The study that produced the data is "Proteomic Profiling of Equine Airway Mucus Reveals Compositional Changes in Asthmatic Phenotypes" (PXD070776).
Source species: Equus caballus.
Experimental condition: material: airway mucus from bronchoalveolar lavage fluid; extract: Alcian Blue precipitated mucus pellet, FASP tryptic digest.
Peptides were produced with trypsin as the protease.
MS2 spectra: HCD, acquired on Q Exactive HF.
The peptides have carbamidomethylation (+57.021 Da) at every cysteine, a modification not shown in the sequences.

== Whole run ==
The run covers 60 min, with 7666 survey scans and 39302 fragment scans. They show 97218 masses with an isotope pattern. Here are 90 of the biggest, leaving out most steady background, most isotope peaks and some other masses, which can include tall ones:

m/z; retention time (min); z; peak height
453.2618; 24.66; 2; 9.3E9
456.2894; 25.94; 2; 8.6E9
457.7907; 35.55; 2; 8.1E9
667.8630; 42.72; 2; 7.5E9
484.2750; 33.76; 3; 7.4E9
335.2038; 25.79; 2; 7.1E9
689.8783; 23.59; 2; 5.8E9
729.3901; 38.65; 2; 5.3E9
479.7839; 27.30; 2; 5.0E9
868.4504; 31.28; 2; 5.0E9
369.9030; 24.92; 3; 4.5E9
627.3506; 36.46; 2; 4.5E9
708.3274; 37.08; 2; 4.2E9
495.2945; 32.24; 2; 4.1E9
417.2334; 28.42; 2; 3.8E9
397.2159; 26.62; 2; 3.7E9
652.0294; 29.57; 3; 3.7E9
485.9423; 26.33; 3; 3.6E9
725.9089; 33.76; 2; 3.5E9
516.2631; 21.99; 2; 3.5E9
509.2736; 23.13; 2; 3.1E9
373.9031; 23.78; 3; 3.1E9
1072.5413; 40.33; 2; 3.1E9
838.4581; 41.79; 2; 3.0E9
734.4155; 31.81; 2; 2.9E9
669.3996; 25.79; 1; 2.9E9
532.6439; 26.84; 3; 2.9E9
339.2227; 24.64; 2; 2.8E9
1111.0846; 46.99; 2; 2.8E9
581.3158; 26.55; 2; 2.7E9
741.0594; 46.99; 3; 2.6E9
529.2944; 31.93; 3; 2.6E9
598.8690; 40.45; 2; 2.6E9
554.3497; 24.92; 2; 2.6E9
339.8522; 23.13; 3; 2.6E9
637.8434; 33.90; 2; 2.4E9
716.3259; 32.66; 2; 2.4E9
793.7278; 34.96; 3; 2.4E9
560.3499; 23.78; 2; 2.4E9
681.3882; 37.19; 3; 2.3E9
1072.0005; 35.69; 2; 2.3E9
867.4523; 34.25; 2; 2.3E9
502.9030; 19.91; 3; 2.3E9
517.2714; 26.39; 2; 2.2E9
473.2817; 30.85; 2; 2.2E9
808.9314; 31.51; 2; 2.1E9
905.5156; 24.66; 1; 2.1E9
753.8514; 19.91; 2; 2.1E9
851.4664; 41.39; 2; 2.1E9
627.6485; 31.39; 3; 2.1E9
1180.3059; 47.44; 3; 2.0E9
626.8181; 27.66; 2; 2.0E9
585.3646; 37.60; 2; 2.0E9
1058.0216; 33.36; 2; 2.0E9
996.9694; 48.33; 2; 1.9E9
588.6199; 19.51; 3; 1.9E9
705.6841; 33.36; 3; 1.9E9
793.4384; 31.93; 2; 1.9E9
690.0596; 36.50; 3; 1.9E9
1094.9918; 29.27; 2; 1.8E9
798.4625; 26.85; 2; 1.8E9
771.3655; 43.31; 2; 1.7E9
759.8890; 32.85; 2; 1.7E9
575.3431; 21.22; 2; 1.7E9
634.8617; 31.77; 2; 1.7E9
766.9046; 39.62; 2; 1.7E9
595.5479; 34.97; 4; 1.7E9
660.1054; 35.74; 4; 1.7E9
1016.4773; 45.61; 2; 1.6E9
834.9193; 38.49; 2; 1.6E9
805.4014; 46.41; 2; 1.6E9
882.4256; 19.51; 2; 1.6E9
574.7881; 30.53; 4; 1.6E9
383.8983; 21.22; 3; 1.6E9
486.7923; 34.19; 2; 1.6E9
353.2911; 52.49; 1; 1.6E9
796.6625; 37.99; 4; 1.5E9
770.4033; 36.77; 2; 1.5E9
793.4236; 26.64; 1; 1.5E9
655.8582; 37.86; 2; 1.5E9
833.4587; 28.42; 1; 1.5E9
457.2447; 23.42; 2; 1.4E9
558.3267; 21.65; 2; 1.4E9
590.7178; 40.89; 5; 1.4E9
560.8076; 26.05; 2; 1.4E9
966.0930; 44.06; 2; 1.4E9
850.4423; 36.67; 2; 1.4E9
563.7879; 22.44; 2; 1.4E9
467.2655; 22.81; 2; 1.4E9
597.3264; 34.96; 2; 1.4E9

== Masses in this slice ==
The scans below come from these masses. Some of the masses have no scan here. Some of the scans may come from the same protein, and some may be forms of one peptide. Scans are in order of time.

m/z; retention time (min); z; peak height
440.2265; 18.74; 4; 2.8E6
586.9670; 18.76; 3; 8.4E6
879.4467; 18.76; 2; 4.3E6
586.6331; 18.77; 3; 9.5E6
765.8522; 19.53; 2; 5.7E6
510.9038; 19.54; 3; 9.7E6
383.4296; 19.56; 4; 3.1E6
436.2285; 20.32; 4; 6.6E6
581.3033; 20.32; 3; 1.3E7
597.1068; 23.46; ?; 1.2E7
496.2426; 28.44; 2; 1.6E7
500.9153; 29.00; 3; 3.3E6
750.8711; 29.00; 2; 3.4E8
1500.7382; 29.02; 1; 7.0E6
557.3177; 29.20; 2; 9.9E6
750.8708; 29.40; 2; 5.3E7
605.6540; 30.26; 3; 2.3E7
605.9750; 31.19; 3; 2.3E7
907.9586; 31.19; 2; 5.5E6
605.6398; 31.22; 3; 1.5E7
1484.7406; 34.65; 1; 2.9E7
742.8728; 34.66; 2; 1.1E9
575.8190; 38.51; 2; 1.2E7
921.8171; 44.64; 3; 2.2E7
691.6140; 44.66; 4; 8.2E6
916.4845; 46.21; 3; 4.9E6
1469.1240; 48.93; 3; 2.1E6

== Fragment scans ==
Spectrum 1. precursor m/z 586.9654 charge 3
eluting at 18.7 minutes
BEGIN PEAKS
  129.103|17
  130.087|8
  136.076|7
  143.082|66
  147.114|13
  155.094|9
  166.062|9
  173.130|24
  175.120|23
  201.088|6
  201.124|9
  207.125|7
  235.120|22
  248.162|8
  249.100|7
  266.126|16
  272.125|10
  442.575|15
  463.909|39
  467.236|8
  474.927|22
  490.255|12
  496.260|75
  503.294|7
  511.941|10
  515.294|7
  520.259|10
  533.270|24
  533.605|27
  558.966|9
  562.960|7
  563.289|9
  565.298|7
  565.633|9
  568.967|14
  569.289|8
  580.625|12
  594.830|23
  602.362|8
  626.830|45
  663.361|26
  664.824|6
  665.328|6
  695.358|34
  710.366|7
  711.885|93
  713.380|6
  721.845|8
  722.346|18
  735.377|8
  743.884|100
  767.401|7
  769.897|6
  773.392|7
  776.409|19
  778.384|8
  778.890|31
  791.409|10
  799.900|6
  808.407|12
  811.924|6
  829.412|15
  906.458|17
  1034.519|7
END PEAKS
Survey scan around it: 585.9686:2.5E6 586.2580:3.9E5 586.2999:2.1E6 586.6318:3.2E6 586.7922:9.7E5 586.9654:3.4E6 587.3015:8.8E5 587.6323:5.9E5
Ion assignments: 175.120 = y1 | 503.294 = y4 | 602.362 = y5 | 626.830 = y10²⁺ | 695.358 = y11²⁺ | 743.884 = y12²⁺ | 808.407 = y13²⁺ | 143.082 = b2 | 272.125 = b3 | 496.260 = y8-H2O²⁺ | 594.830 = y10-CH4SO²⁺ | 663.361 = y11-CH4SO²⁺ | 711.885 = y12-CH4SO²⁺ | 735.377 = y12-NH3²⁺ | 776.409 = y13-CH4SO²⁺ | 799.900 = y13-NH3²⁺ | 565.298 = precursor-CH4SO³⁺ | 580.625 = precursor-H2O³⁺ | 136.076 = imm Y | 565.633 = precursor-CH4SO³⁺+i
Peptide: AAEPHSRPYM[+15.9949]VSLQR picked at isotope +1, 95%
Protein: Proteinase 3 (PRTN3, A0A3Q2HN65)

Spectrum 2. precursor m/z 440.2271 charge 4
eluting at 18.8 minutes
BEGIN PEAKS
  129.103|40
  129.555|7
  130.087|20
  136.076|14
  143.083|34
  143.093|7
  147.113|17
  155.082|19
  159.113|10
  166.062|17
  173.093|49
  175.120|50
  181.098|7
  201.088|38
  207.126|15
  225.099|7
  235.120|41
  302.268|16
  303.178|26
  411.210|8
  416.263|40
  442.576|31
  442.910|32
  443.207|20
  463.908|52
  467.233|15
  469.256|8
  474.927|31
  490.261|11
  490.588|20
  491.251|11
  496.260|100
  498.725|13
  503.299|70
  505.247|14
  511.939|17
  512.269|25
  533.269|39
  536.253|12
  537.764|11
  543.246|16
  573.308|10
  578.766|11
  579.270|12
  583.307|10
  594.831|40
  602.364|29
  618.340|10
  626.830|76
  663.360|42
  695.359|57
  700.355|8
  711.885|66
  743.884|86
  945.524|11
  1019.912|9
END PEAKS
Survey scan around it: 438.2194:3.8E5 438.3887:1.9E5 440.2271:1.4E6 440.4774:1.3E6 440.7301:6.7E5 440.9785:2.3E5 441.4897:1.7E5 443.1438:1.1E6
Ion assignments: 175.120 = y1 | 303.178 = y2 | 416.263 = y3 | 503.299 = y4 | 602.364 = y5 | 626.830 = y10²⁺ | 695.359 = y11²⁺ | 463.908 = y11³⁺ | 743.884 = y12²⁺ | 496.260 = y12³⁺ | 143.083 = b2 | 505.247 = b9²⁺ | 578.766 = b10²⁺ | 945.524 = y8-CH4SO | 594.831 = y10-CH4SO²⁺ | 663.360 = y11-CH4SO²⁺ | 711.885 = y12-CH4SO²⁺ | 173.093 = internal-AE-CO | 201.088 = internal-AE | 207.126 = internal-PH-CO | 225.099 = internal-HS | 235.120 = internal-PH | 136.076 = imm Y | 579.270 = b10²⁺+i
Peptide: AAEPHSRPYM[+15.9949]VSLQR, 99%
Protein: Proteinase 3 (PRTN3, A0A3Q2HN65)

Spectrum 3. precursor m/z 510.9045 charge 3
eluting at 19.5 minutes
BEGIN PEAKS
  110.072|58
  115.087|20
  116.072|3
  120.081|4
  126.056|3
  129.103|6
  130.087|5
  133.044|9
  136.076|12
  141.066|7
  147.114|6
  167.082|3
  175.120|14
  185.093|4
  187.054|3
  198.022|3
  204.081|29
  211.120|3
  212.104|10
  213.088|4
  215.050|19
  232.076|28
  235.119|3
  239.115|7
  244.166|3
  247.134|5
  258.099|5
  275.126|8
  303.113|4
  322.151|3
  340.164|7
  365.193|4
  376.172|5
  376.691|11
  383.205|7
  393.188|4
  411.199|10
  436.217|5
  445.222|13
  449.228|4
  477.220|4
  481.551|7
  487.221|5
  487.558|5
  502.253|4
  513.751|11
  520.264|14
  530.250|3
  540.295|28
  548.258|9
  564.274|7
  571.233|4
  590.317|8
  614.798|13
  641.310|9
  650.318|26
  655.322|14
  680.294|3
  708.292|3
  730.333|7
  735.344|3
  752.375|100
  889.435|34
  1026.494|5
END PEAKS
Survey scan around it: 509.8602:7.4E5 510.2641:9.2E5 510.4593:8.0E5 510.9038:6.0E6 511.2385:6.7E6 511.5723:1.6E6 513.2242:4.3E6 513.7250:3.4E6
Ion assignments: 175.120 = y1 | 540.295 = y4 | 655.322 = y5 | 752.375 = y6 | 376.691 = y6²⁺ | 889.435 = y7 | 445.222 = y7²⁺ | 1026.494 = y8 | 513.751 = y8²⁺ | 564.274 = y9²⁺ | 614.798 = y10²⁺ | 650.318 = y11²⁺ | 730.333 = y12²⁺ | 487.221 = y12³⁺ | 232.076 = b2 | 303.113 = b3 | 735.344 = y6-NH3 | 436.217 = y7-H2O²⁺ | 641.310 = y11-H2O²⁺ | 204.081 = a2 | 185.093 = internal-PD-CO | 211.120 = internal-TH-CO | 213.088 = internal-PD | 235.119 = internal-HP | 239.115 = internal-TH | 275.126 = internal-HH | 322.151 = internal-TTH-H2O | 340.164 = internal-TTH | 376.172 = internal-THH | 411.199 = internal-ATTH | 477.220 = internal-TTHH | 110.072 = imm H | 120.081 = imm F | 133.044 = imm C(cam) | 487.558 = y12³⁺+i
Peptide: ACATTHHPDFFAR, 99%
Protein: Proteinase 3 (PRTN3, A0A3Q2HN65)

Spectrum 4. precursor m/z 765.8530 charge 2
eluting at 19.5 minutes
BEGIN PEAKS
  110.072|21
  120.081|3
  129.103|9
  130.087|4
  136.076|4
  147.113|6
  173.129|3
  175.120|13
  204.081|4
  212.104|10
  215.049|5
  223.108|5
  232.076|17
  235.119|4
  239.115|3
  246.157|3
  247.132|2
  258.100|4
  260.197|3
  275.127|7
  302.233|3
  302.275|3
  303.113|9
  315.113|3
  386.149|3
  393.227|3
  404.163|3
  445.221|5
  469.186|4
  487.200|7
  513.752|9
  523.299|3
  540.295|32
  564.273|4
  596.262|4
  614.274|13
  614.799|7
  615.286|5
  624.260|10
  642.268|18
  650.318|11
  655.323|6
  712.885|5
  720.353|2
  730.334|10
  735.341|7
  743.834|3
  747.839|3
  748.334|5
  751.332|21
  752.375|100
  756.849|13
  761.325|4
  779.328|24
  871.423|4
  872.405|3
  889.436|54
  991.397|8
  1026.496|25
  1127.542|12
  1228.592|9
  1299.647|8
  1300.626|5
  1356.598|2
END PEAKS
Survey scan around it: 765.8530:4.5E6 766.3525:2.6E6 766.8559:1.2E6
Same neutral mass as scan 3, in a different charge state and at about the same time. Shared peaks include that scan's y7, y7²⁺, y8, y8²⁺, y9²⁺, y10²⁺, y11²⁺ and y12²⁺.
Ion assignments: 175.120 = y1 | 246.157 = y2 | 393.227 = y3 | 540.295 = y4 | 655.323 = y5 | 752.375 = y6 | 889.436 = y7 | 445.221 = y7²⁺ | 1026.496 = y8 | 513.752 = y8²⁺ | 1127.542 = y9 | 564.273 = y9²⁺ | 1228.592 = y10 | 614.799 = y10²⁺ | 650.318 = y11²⁺ | 730.334 = y12²⁺ | 232.076 = b2 | 303.113 = b3 | 404.163 = b4 | 642.268 = b6 | 779.328 = b7 | 871.423 = y7-H2O | 872.405 = y7-NH3 | 386.149 = b4-H2O | 487.200 = b5-H2O | 624.260 = b6-H2O | 761.325 = b7-H2O | 204.081 = a2 | 614.274 = a6 | 751.332 = a7 | 756.849 = precursor-H2O²⁺ | 235.119 = internal-HP | 239.115 = internal-TH | 247.132 = internal-HH-CO | 275.127 = internal-HH | 110.072 = imm H | 120.081 = imm F
Peptide: ACATTHHPDFFAR, 99%
Protein: Proteinase 3 (PRTN3, A0A3Q2HN65)

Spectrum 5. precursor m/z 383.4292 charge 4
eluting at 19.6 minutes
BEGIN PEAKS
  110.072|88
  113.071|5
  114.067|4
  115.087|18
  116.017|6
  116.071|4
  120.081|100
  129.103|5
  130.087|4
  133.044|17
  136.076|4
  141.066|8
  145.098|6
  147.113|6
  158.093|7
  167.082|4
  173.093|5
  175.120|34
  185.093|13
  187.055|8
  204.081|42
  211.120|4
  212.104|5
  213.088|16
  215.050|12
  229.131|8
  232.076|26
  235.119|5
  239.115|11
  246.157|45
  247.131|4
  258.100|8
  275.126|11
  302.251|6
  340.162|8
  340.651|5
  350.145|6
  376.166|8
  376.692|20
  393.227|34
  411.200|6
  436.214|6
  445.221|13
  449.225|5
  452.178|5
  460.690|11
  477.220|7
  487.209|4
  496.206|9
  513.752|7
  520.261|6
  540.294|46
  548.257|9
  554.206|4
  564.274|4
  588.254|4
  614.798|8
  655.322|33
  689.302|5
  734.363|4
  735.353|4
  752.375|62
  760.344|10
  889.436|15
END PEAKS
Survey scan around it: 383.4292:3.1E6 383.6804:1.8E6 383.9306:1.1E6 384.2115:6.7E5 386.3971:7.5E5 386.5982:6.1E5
Same neutral mass as scan 4, in a different charge state and at about the same time. Recurring here: that scan's y4, y5, y6, y7, y7²⁺, y8²⁺, y9²⁺ and y10²⁺.
Ion assignments: 175.120 = y1 | 246.157 = y2 | 393.227 = y3 | 540.294 = y4 | 655.322 = y5 | 752.375 = y6 | 376.692 = y6²⁺ | 889.436 = y7 | 445.221 = y7²⁺ | 513.752 = y8²⁺ | 564.274 = y9²⁺ | 614.798 = y10²⁺ | 232.076 = b2 | 496.206 = b9²⁺ | 158.093 = y1-NH3 | 229.131 = y2-NH3 | 734.363 = y6-H2O | 735.353 = y6-NH3 | 436.214 = y7-H2O²⁺ | 204.081 = a2 | 145.098 = internal-AT-CO | 173.093 = internal-AT | 185.093 = internal-PD-CO | 211.120 = internal-TH-CO | 213.088 = internal-PD | 235.119 = internal-HP | 239.115 = internal-TH | 247.131 = internal-HH-CO | 275.126 = internal-HH | 340.162 = internal-TTH | 350.145 = internal-HPD | 411.200 = internal-ATTH | 477.220 = internal-TTHH | 487.209 = internal-HHPD | 110.072 = imm H | 120.081 = imm F | 133.044 = imm C(cam)
Peptide: ACATTHHPDFFAR, 99%
Protein: Proteinase 3 (PRTN3, A0A3Q2HN65)

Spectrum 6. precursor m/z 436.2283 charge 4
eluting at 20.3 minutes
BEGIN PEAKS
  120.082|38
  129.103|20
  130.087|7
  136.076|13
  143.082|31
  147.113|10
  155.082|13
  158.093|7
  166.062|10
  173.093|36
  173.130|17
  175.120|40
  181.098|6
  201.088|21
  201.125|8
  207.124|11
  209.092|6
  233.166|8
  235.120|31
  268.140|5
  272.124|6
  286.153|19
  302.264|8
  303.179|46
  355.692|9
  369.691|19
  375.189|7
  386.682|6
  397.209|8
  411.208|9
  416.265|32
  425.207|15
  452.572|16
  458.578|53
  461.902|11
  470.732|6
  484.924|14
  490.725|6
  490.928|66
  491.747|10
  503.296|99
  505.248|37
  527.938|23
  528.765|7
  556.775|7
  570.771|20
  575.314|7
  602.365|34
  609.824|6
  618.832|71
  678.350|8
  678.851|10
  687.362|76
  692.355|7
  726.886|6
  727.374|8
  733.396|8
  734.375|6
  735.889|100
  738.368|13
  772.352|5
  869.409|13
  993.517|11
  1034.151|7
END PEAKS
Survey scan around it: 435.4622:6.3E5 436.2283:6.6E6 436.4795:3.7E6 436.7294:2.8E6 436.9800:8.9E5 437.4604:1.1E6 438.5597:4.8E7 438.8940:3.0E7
Compared with scan 2, the neutral mass is about 16.00 Da lighter. Shared peaks include scan 2's b2, b9²⁺, y1, y2, y3, y4 and y5. Moved by the same mass, divided by the ion's charge: scan 2's b10²⁺ to 570.771, y10²⁺ to 618.832, y11²⁺ to 687.362, y11³⁺ to 458.578, y12²⁺ to 735.889.
Ion assignments: 175.120 = y1 | 303.179 = y2 | 416.265 = y3 | 503.296 = y4 | 602.365 = y5 | 993.517 = y8 | 575.314 = y9²⁺ | 618.832 = y10²⁺ | 687.362 = y11²⁺ | 458.578 = y11³⁺ | 735.889 = y12²⁺ | 490.928 = y12³⁺ | 143.082 = b2 | 272.124 = b3 | 375.189 = b7²⁺ | 505.248 = b9²⁺ | 570.771 = b10²⁺ | 158.093 = y1-NH3 | 286.153 = y2-NH3 | 609.824 = y10-H2O²⁺ | 678.851 = y11-NH3²⁺ | 726.886 = y12-H2O²⁺ | 727.374 = y12-NH3²⁺ | 173.093 = internal-AE-CO | 173.130 = internal-SL-CO | 201.088 = internal-AE | 201.125 = internal-SL | 207.124 = internal-PH-CO | 235.120 = internal-PH | 738.368 = internal-PHSRPY | 136.076 = imm Y
Peptide: AAEPHSRPYMVSLQR, 99%
Protein: Proteinase 3 (PRTN3, A0A3Q2HN65)

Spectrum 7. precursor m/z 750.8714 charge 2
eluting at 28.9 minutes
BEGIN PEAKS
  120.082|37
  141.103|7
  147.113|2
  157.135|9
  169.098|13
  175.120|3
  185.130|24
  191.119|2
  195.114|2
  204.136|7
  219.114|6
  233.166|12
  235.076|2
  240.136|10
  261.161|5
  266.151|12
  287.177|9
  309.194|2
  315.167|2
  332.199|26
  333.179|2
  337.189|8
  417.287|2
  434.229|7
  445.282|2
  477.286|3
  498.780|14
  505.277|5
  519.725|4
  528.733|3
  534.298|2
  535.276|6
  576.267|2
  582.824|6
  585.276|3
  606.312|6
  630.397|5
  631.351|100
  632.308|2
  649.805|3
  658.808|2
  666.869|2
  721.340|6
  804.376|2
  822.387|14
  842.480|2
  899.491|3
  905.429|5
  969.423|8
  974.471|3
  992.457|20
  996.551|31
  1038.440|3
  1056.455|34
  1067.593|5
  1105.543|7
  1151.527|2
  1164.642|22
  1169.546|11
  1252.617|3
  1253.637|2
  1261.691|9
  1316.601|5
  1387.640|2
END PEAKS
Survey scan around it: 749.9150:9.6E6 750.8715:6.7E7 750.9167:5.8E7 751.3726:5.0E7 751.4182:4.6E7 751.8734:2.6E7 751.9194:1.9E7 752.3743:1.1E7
Ion assignments: 147.113 = y1 | 204.136 = y2 | 333.179 = y3 | 434.229 = y4 | 535.276 = y5 | 606.312 = y6 | 721.340 = y7 | 822.387 = y8 | 969.423 = y9 | 1056.455 = y10 | 528.733 = y10²⁺ | 1169.546 = y11 | 585.276 = y11²⁺ | 1316.601 = y12 | 658.808 = y12²⁺ | 1387.640 = y13 | 185.130 = b2 | 332.199 = b3 | 445.282 = b4 | 315.167 = y3-H2O | 804.376 = y8-H2O | 905.429 = y9-CH4SO | 992.457 = y10-CH4SO | 1038.440 = y10-H2O | 519.725 = y10-H2O²⁺ | 1105.543 = y11-CH4SO | 1151.527 = y11-H2O | 576.267 = y11-H2O²⁺ | 1252.617 = y12-CH4SO | 649.805 = y12-H2O²⁺ | 157.135 = a2 | 417.287 = a4 | 191.119 = internal-AF-CO | 219.114 = internal-AF | 233.166 = internal-FL-CO | 235.076 = internal-SM[+15.9949] | 261.161 = internal-FL | 120.082 = imm F
Peptide: IAFLSM[+15.9949]TDATTEGK, 99%
Protein: Surfactant protein D (SFTPD, A0A9L0SW71)

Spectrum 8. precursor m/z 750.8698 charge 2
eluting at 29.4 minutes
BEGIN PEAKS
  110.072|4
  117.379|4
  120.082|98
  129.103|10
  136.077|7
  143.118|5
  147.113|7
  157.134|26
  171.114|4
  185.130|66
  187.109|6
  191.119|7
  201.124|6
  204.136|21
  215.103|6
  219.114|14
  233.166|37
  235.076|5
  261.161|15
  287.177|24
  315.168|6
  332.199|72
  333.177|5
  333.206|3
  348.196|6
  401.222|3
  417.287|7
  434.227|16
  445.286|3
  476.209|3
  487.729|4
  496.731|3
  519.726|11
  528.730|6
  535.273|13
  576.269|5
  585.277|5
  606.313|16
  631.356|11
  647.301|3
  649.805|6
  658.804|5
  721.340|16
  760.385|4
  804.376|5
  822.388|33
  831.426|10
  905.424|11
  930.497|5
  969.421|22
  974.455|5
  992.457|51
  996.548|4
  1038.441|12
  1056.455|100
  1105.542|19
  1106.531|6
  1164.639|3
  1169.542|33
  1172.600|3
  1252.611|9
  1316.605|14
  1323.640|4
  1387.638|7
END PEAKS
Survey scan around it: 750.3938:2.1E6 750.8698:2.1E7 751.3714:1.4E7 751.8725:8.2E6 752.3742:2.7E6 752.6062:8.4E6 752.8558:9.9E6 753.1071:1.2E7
The same precursor as scan 7 and at about the same time. Shared peaks include scan 7's y9, y10, y10²⁺, y11, y11²⁺, y12, y12²⁺ and y13.
Ion assignments: 147.113 = y1 | 204.136 = y2 | 333.177 = y3 | 434.227 = y4 | 535.273 = y5 | 606.313 = y6 | 721.340 = y7 | 822.388 = y8 | 969.421 = y9 | 1056.455 = y10 | 528.730 = y10²⁺ | 1169.542 = y11 | 585.277 = y11²⁺ | 1316.605 = y12 | 658.804 = y12²⁺ | 1387.638 = y13 | 185.130 = b2 | 332.199 = b3 | 445.286 = b4 | 129.103 = y1-H2O | 187.109 = y2-NH3 | 315.168 = y3-H2O | 804.376 = y8-H2O | 905.424 = y9-CH4SO | 476.209 = y9-H2O²⁺ | 992.457 = y10-CH4SO | 1038.441 = y10-H2O | 496.731 = y10-CH4SO²⁺ | 519.726 = y10-H2O²⁺ | 1105.542 = y11-CH4SO | 576.269 = y11-H2O²⁺ | 1252.611 = y12-CH4SO | 649.805 = y12-H2O²⁺ | 1323.640 = y13-CH4SO | 831.426 = b8-CH4SO | 157.134 = a2 | 417.287 = a4 | 191.119 = internal-AF-CO | 201.124 = internal-LS | 219.114 = internal-AF | 233.166 = internal-FL-CO | 235.076 = internal-SM[+15.9949] | 261.161 = internal-FL | 348.196 = internal-FLS | 120.082 = imm F
Peptide: IAFLSM[+15.9949]TDATTEGK, 99%
Protein: Surfactant protein D (SFTPD, A0A9L0SW71)

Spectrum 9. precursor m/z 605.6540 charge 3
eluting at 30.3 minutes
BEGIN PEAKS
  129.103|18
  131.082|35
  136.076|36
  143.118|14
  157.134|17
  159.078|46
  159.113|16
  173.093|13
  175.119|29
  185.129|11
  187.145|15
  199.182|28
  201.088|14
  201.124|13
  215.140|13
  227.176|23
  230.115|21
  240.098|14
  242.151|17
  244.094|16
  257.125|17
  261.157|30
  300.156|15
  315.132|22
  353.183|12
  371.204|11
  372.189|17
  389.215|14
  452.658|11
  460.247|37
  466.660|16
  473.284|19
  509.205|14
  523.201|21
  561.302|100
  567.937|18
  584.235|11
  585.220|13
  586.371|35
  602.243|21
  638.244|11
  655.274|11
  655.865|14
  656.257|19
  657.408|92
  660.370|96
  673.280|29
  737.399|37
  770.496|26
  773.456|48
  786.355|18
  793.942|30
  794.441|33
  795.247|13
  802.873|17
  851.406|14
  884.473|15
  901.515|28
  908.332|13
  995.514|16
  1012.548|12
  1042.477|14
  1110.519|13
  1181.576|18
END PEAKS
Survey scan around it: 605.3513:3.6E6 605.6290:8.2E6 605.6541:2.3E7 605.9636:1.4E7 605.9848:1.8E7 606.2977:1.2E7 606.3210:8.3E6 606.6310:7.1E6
Ion assignments: 261.157 = y2 | 131.082 = y2²⁺ | 389.215 = y3 | 460.247 = y4 | 561.302 = y5 | 660.370 = y6 | 773.456 = y7 | 901.515 = y8 | 159.078 = b2 | 230.115 = b3 | 602.243 = b6 | 673.280 = b7 | 1042.477 = b10 | 129.103 = y1-H2O | 371.204 = y3-H2O | 372.189 = y3-NH3 | 1012.548 = y9-NH3 | 584.235 = b6-H2O | 585.220 = b6-NH3 | 655.274 = b7-H2O | 656.257 = b7-NH3 | 157.134 = internal-AL-CO | 173.093 = internal-TA | 185.129 = internal-AL | 201.088 = internal-AE | 201.124 = internal-VT | 242.151 = internal-LQ | 244.094 = internal-EN | 257.125 = internal-QQ | 315.132 = internal-AEN
Peptide: SAAENEALQQLVTAQNK, 90%
Protein: Surfactant protein D (SFTPD, A0A9L0SW71)

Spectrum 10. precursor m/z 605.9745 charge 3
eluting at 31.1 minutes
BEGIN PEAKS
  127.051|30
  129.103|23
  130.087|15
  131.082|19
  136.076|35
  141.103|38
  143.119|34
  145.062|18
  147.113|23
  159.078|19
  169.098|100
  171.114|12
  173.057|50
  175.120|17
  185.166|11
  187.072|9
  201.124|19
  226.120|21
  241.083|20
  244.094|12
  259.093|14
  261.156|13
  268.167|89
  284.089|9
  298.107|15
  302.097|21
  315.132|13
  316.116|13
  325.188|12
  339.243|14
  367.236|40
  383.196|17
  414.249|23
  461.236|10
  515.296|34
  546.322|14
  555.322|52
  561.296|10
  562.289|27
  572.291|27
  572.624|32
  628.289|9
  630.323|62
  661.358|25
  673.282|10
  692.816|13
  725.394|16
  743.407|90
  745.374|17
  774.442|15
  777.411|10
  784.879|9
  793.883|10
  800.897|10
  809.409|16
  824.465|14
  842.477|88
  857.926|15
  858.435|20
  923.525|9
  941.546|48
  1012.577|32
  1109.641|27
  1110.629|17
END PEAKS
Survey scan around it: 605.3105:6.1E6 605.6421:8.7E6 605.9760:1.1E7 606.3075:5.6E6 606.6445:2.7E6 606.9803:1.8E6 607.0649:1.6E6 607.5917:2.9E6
Compared with scan 9, the neutral mass is about 0.96 Da heavier. The peaks in common include scan 9's b2, b7, y2 and y2²⁺.
Ion assignments: 147.113 = y1 | 261.156 = y2 | 131.082 = y2²⁺ | 461.236 = y4 | 562.289 = y5 | 661.358 = y6 | 774.442 = y7 | 159.078 = b2 | 673.282 = b7 | 129.103 = y1-H2O | 130.087 = y1-NH3
Peptide: SAAENEALQQLVTAQ[+0.9840]NK, 80% or SAAENEALQQLVTAQN[+0.9840]K, 10%
Too few site-determining ions to place the modification firmly.
Protein: Surfactant protein D (SFTPD, A0A9L0SW71)

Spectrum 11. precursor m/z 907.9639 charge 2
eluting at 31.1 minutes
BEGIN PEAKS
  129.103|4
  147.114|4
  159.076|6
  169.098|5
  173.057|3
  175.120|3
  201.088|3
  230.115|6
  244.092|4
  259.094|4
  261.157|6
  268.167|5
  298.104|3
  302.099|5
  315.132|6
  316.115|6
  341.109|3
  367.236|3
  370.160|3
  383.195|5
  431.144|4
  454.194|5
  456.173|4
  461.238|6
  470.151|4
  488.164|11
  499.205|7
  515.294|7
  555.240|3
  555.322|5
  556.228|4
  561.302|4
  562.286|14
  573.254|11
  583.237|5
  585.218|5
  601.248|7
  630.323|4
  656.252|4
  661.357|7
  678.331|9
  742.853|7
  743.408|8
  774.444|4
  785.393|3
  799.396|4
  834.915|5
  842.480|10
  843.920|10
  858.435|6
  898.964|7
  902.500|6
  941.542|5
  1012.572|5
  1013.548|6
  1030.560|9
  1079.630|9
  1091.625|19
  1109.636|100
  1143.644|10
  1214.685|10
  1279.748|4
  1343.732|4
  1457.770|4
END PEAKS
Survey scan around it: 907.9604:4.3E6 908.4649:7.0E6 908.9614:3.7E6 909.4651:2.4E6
Same neutral mass as scan 9, in a different charge state. The peaks in common include that scan's b2, b3, y2 and y5.
Ion assignments: 147.114 = y1 | 261.157 = y2 | 561.302 = y5 | 515.294 = y9²⁺ | 159.076 = b2 | 230.115 = b3 | 129.103 = y1-H2O | 456.173 = b5-NH3 | 585.218 = b6-NH3 | 656.252 = b7-NH3 | 898.964 = precursor-H2O²⁺
Peptide: SAAENEALQQLVTAQNK, 90%
Protein: Surfactant protein D (SFTPD, A0A9L0SW71)

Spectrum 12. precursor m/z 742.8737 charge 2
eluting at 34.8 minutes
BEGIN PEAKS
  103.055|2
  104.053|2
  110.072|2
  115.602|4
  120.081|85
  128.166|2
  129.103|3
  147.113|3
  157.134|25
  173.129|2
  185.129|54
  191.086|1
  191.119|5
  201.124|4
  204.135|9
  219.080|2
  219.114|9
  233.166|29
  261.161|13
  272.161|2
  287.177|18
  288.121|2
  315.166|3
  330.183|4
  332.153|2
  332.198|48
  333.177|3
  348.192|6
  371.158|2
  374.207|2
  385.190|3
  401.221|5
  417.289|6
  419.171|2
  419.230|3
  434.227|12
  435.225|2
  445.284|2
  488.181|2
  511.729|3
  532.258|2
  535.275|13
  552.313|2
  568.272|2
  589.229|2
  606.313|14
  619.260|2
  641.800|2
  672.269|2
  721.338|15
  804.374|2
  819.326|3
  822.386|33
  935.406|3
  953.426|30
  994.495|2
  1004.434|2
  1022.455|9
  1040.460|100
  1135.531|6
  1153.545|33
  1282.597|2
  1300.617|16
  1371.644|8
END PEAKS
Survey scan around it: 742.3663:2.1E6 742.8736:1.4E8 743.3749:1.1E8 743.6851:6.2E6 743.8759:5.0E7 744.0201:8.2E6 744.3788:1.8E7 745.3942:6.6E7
Relative to scan 8, this peptide measures about 15.99 Da lighter. The peaks in common include scan 8's y1, y2, y3, y4, y5, y6, y7 and y8. Moved by the same mass: scan 8's y9 to 953.426, y10 to 1040.460, y11 to 1153.545, y12 to 1300.617, y13 to 1371.644.
Ion assignments: 147.113 = y1 | 204.135 = y2 | 333.177 = y3 | 434.227 = y4 | 535.275 = y5 | 606.313 = y6 | 721.338 = y7 | 822.386 = y8 | 953.426 = y9 | 1040.460 = y10 | 1153.545 = y11 | 1300.617 = y12 | 1371.644 = y13 | 185.129 = b2 | 332.198 = b3 | 445.284 = b4 | 129.103 = y1-H2O | 315.166 = y3-H2O | 804.374 = y8-H2O | 1022.455 = y10-H2O | 511.729 = y10-H2O²⁺ | 1135.531 = y11-H2O | 568.272 = y11-H2O²⁺ | 1282.597 = y12-H2O | 641.800 = y12-H2O²⁺ | 157.134 = a2 | 417.289 = a4 | 173.129 = internal-LS-CO | 191.086 = internal-SM-CO | 191.119 = internal-AF-CO | 201.124 = internal-LS | 219.080 = internal-SM | 219.114 = internal-AF | 233.166 = internal-FL-CO | 261.161 = internal-FL | 288.121 = internal-TDA | 330.183 = internal-FLS-H2O | 348.192 = internal-FLS | 419.230 = internal-AFLS | 104.053 = imm M | 120.081 = imm F
Peptide: IAFLSMTDATTEGK, 99%
Protein: Surfactant protein D (SFTPD, A0A9L0SW71)

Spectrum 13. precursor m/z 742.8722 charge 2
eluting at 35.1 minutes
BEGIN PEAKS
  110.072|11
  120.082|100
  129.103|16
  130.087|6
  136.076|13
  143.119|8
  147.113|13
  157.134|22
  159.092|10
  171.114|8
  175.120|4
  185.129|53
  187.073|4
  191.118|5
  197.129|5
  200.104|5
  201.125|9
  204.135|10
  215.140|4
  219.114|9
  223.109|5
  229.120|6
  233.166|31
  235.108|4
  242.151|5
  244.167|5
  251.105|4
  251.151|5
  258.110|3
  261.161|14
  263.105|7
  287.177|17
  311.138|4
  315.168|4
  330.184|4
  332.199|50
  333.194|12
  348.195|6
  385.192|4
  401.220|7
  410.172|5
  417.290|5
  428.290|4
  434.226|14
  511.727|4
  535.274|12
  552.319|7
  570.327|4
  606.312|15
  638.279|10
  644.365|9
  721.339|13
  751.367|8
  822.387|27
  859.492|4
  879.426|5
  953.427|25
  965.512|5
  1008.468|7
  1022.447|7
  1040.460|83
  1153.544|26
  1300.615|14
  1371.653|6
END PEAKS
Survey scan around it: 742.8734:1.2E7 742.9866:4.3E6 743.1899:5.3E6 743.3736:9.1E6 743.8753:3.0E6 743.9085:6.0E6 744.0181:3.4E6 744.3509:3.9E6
Same precursor as scan 12 and at about the same time. Recurring here: scan 12's y6, y7, y8, y9, y10, y11, y12 and y13.
Ion assignments: 147.113 = y1 | 204.135 = y2 | 434.226 = y4 | 535.274 = y5 | 606.312 = y6 | 721.339 = y7 | 822.387 = y8 | 953.427 = y9 | 1040.460 = y10 | 1153.544 = y11 | 1300.615 = y12 | 1371.653 = y13 | 185.129 = b2 | 332.199 = b3 | 879.426 = b8 | 129.103 = y1-H2O | 130.087 = y1-NH3 | 315.168 = y3-H2O | 1022.447 = y10-H2O | 511.727 = y10-H2O²⁺ | 157.134 = a2 | 187.073 = internal-DA | 191.118 = internal-AF-CO | 201.125 = internal-LS | 219.114 = internal-AF | 233.166 = internal-FL-CO | 261.161 = internal-FL | 330.184 = internal-FLS-H2O | 348.195 = internal-FLS | 120.082 = imm F
Peptide: IAFLSMTDATTEGK, 99%
Protein: Surfactant protein D (SFTPD, A0A9L0SW71)

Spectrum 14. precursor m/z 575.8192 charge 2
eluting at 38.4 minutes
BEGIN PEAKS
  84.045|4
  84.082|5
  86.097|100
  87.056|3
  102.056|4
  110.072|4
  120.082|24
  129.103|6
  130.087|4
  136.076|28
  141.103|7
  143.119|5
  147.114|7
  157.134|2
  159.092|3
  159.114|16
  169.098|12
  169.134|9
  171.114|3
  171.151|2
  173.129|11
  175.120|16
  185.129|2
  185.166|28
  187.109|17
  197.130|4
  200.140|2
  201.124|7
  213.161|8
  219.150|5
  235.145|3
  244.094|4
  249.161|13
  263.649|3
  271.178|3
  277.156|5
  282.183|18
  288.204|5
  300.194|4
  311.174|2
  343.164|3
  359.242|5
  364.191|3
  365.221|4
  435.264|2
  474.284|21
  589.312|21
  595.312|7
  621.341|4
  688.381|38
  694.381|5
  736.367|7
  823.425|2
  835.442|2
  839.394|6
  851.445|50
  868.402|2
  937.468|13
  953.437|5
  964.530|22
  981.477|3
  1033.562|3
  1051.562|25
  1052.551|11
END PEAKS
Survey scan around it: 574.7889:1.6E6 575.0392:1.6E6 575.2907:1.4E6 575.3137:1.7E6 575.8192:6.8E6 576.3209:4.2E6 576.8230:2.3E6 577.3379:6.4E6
Ion assignments: 175.120 = y1 | 288.204 = y2 | 474.284 = y3 | 589.312 = y4 | 688.381 = y5 | 851.445 = y6 | 964.530 = y7 | 1051.562 = y8 | 187.109 = b2 | 300.194 = b3 | 271.178 = y2-NH3 | 169.098 = b2-H2O | 282.183 = b3-H2O | 159.114 = a2 | 173.129 = internal-SL-CO | 201.124 = internal-SL | 249.161 = internal-LY-CO | 277.156 = internal-LY | 364.191 = internal-SLY | 86.097 = imm L/I | 136.076 = imm Y | 159.092 = imm W
Peptide: VSLYVDWIR, 99%
Protein: Proteinase 3 (PRTN3, A0A3Q2HN65)

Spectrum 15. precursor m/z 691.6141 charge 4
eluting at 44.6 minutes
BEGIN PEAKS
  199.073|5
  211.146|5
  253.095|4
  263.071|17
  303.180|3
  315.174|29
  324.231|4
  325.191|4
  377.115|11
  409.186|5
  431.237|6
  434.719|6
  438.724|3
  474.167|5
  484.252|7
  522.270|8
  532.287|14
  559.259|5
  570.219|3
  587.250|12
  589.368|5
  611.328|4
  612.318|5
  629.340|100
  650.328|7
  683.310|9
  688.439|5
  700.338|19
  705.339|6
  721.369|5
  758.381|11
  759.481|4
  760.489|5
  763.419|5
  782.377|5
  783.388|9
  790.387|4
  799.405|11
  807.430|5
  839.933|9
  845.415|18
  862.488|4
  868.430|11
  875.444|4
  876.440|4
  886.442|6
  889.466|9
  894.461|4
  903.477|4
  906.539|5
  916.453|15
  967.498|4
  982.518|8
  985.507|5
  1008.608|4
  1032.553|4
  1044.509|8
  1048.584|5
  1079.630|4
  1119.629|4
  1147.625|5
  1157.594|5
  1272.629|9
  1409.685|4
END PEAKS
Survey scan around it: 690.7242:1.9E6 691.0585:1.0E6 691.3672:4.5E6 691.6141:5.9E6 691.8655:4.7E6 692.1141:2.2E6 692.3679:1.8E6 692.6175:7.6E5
Ion assignments: 303.180 = y2 | 431.237 = y3 | 532.287 = y4 | 629.340 = y5 | 315.174 = y5²⁺ | 758.381 = y6 | 845.415 = y7 | 916.453 = y8 | 1044.509 = y9 | 1157.594 = y10 | 1272.629 = y11 | 1409.685 = y12 | 705.339 = y12²⁺ | 783.388 = y14²⁺ | 839.933 = y15²⁺ | 889.466 = y16²⁺ | 982.518 = y18²⁺ | 263.071 = b2 | 377.115 = b3 | 474.167 = b4 | 587.250 = b5 | 700.338 = b6 | 799.405 = b7 | 886.442 = b8 | 985.507 = b9 | 611.328 = y5-H2O | 612.318 = y5-NH3 | 199.073 = b2-CH4SO | 683.310 = b6-NH3 | 782.377 = b7-NH3 | 868.430 = b8-H2O | 967.498 = b9-H2O | 559.259 = a5 | 211.146 = internal-PL | 253.095 = internal-HD | 324.231 = internal-PLL | 325.191 = internal-NPL | 409.186 = internal-GVHD
Peptide: DM[+15.9949]NPLLVSVVLGVHDLQASEPTQQR picked at isotope +1, 99%
Protein: Proteinase 3 (PRTN3, A0A3Q2HN65)

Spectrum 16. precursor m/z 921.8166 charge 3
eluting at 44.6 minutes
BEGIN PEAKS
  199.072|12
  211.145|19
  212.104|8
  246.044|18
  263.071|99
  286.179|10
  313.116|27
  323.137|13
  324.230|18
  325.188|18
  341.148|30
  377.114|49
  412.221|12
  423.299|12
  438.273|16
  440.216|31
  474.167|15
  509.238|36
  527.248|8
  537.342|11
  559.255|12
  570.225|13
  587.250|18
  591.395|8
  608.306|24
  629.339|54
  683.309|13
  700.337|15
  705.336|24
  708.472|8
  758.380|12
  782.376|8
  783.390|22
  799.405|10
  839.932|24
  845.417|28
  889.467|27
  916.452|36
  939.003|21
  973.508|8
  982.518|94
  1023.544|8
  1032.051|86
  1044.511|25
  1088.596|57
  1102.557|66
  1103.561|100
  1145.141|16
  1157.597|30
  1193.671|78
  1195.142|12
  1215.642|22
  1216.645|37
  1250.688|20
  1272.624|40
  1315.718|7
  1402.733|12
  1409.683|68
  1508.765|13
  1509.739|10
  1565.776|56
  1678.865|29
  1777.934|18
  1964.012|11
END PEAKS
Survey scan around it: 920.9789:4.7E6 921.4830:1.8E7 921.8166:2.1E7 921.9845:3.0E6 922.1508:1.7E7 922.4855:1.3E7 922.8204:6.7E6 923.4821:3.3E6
Ion assignments: 629.339 = y5 | 758.380 = y6 | 845.417 = y7 | 916.452 = y8 | 1044.511 = y9 | 1157.597 = y10 | 1272.624 = y11 | 1409.683 = y12 | 1508.765 = y13 | 1565.776 = y14 | 783.390 = y14²⁺ | 1678.865 = y15 | 839.932 = y15²⁺ | 1777.934 = y16 | 889.467 = y16²⁺ | 939.003 = y17²⁺ | 1964.012 = y18 | 982.518 = y18²⁺ | 1032.051 = y19²⁺ | 1088.596 = y20²⁺ | 1145.141 = y21²⁺ | 1193.671 = y22²⁺ | 1250.688 = y23²⁺ | 263.071 = b2 | 377.114 = b3 | 474.167 = b4 | 587.250 = b5 | 700.337 = b6 | 799.405 = b7 | 973.508 = y18-H2O²⁺ | 1023.544 = y19-NH3²⁺ | 199.072 = b2-CH4SO | 313.116 = b3-CH4SO | 570.225 = b5-NH3 | 683.309 = b6-NH3 | 782.376 = b7-NH3 | 559.255 = a5 | 211.145 = internal-PL | 212.104 = internal-NP | 286.179 = internal-VSV | 324.230 = internal-PLL | 325.188 = internal-NPL | 423.299 = internal-PLLV | 438.273 = internal-NPLL
Peptide: DM[+15.9949]NPLLVSVVLGVHDLQASEPTQQR picked at isotope +1, 99%
Protein: Proteinase 3 (PRTN3, A0A3Q2HN65)

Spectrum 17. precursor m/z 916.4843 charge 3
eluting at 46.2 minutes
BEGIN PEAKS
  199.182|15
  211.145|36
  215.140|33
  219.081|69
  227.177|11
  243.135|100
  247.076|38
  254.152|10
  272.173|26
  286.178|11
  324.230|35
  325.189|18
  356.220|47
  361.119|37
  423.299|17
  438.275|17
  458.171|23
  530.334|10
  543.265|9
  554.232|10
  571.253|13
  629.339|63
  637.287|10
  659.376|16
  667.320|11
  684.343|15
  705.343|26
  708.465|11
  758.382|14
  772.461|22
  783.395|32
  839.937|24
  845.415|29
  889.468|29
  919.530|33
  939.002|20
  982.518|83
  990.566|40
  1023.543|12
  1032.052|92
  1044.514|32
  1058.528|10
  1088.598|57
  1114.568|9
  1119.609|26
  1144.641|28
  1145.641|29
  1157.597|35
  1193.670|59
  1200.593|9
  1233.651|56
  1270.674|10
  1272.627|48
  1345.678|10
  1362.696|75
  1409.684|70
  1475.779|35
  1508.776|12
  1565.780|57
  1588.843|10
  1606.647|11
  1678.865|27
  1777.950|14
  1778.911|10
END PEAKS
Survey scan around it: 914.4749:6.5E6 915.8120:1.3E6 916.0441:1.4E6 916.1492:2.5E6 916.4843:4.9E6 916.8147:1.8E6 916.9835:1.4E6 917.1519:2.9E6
Ion assignments: 629.339 = y5 | 758.382 = y6 | 845.415 = y7 | 1044.514 = y9 | 1157.597 = y10 | 1272.627 = y11 | 1409.684 = y12 | 705.343 = y12²⁺ | 1565.780 = y14 | 783.395 = y14²⁺ | 1678.865 = y15 | 839.937 = y15²⁺ | 889.468 = y16²⁺ | 939.002 = y17²⁺ | 982.518 = y18²⁺ | 1032.052 = y19²⁺ | 1088.598 = y20²⁺ | 1193.670 = y22²⁺ | 247.076 = b2 | 361.119 = b3 | 458.171 = b4 | 571.253 = b5 | 684.343 = b6 | 1023.543 = y19-NH3²⁺ | 554.232 = b5-NH3 | 667.320 = b6-NH3 | 219.081 = a2 | 543.265 = a5 | 199.182 = internal-LL-CO | 211.145 = internal-PL | 227.177 = internal-LL | 286.178 = internal-VSV | 324.230 = internal-PLL | 325.189 = internal-NPL | 423.299 = internal-PLLV | 438.275 = internal-NPLL
Peptide: DMNPLLVSVVLGVHDLQASEPTQQR picked at isotope +1, 99%
Protein: Proteinase 3 (PRTN3, A0A3Q2HN65)

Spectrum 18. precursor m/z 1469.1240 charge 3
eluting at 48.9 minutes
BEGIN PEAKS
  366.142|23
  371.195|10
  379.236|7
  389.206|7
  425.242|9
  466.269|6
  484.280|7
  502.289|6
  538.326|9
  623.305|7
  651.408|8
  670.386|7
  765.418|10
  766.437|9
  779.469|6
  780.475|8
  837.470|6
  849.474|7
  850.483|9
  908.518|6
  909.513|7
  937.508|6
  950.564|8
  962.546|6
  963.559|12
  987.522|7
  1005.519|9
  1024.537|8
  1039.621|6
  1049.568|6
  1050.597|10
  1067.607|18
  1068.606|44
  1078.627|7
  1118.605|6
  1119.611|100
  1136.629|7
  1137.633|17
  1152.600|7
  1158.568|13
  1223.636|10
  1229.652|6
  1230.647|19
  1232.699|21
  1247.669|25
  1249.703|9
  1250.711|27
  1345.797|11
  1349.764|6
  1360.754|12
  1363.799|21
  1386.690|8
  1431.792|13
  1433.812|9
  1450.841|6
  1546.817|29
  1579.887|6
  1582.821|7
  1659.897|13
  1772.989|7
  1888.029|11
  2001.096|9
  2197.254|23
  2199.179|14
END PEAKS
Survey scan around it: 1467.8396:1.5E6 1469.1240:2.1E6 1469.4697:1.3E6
Ion assignments: none made
Peptide: no reliable match

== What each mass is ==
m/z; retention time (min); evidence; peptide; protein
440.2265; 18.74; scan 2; AAEPHSRPYM[+15.9949]VSLQR; PRTN3
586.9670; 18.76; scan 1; AAEPHSRPYM[+15.9949]VSLQR picked at isotope +1; PRTN3
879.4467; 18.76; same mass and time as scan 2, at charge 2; AAEPHSRPYM[+15.9949]VSLQR; PRTN3
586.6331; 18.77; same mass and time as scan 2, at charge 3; AAEPHSRPYM[+15.9949]VSLQR; PRTN3
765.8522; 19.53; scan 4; ACATTHHPDFFAR; PRTN3
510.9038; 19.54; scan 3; ACATTHHPDFFAR; PRTN3
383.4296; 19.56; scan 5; ACATTHHPDFFAR; PRTN3
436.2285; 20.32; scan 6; AAEPHSRPYMVSLQR; PRTN3
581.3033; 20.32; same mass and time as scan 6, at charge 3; AAEPHSRPYMVSLQR; PRTN3
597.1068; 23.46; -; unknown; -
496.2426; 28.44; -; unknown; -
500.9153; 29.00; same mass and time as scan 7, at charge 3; IAFLSM[+15.9949]TDATTEGK; SFTPD
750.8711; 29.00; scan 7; IAFLSM[+15.9949]TDATTEGK; SFTPD
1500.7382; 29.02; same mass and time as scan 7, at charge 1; IAFLSM[+15.9949]TDATTEGK; SFTPD
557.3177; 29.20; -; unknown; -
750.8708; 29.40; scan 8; IAFLSM[+15.9949]TDATTEGK; SFTPD
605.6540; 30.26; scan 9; SAAENEALQQLVTAQNK; SFTPD
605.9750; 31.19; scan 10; SAAENEALQQLVTAQ[+0.9840]NK (site uncertain); SFTPD
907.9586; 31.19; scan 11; SAAENEALQQLVTAQNK; SFTPD
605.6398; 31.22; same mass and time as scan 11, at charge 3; SAAENEALQQLVTAQNK; SFTPD
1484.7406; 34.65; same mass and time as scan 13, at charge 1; IAFLSMTDATTEGK; SFTPD
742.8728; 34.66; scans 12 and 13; IAFLSMTDATTEGK; SFTPD
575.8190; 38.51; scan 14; VSLYVDWIR; PRTN3
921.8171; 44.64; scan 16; DM[+15.9949]NPLLVSVVLGVHDLQASEPTQQR picked at isotope +1; PRTN3
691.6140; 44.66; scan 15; DM[+15.9949]NPLLVSVVLGVHDLQASEPTQQR picked at isotope +1; PRTN3
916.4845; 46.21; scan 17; DMNPLLVSVVLGVHDLQASEPTQQR picked at isotope +1; PRTN3
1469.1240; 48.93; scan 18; unknown; -

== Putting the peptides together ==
- Scans 1, 2, 3, 4, 5, 6, 14, 15, 16 and 17: 4 peptides of Proteinase 3 (PRTN3, A0A3Q2HN65). These scans cover residues 35-49, 77-101 and 225-246 of its 270 residues.
- Scans 7, 8, 9, 10, 11, 12 and 13: 2 peptides of Surfactant protein D (SFTPD, A0A9L0SW71). These scans cover residues 293-323 of its 375 residues.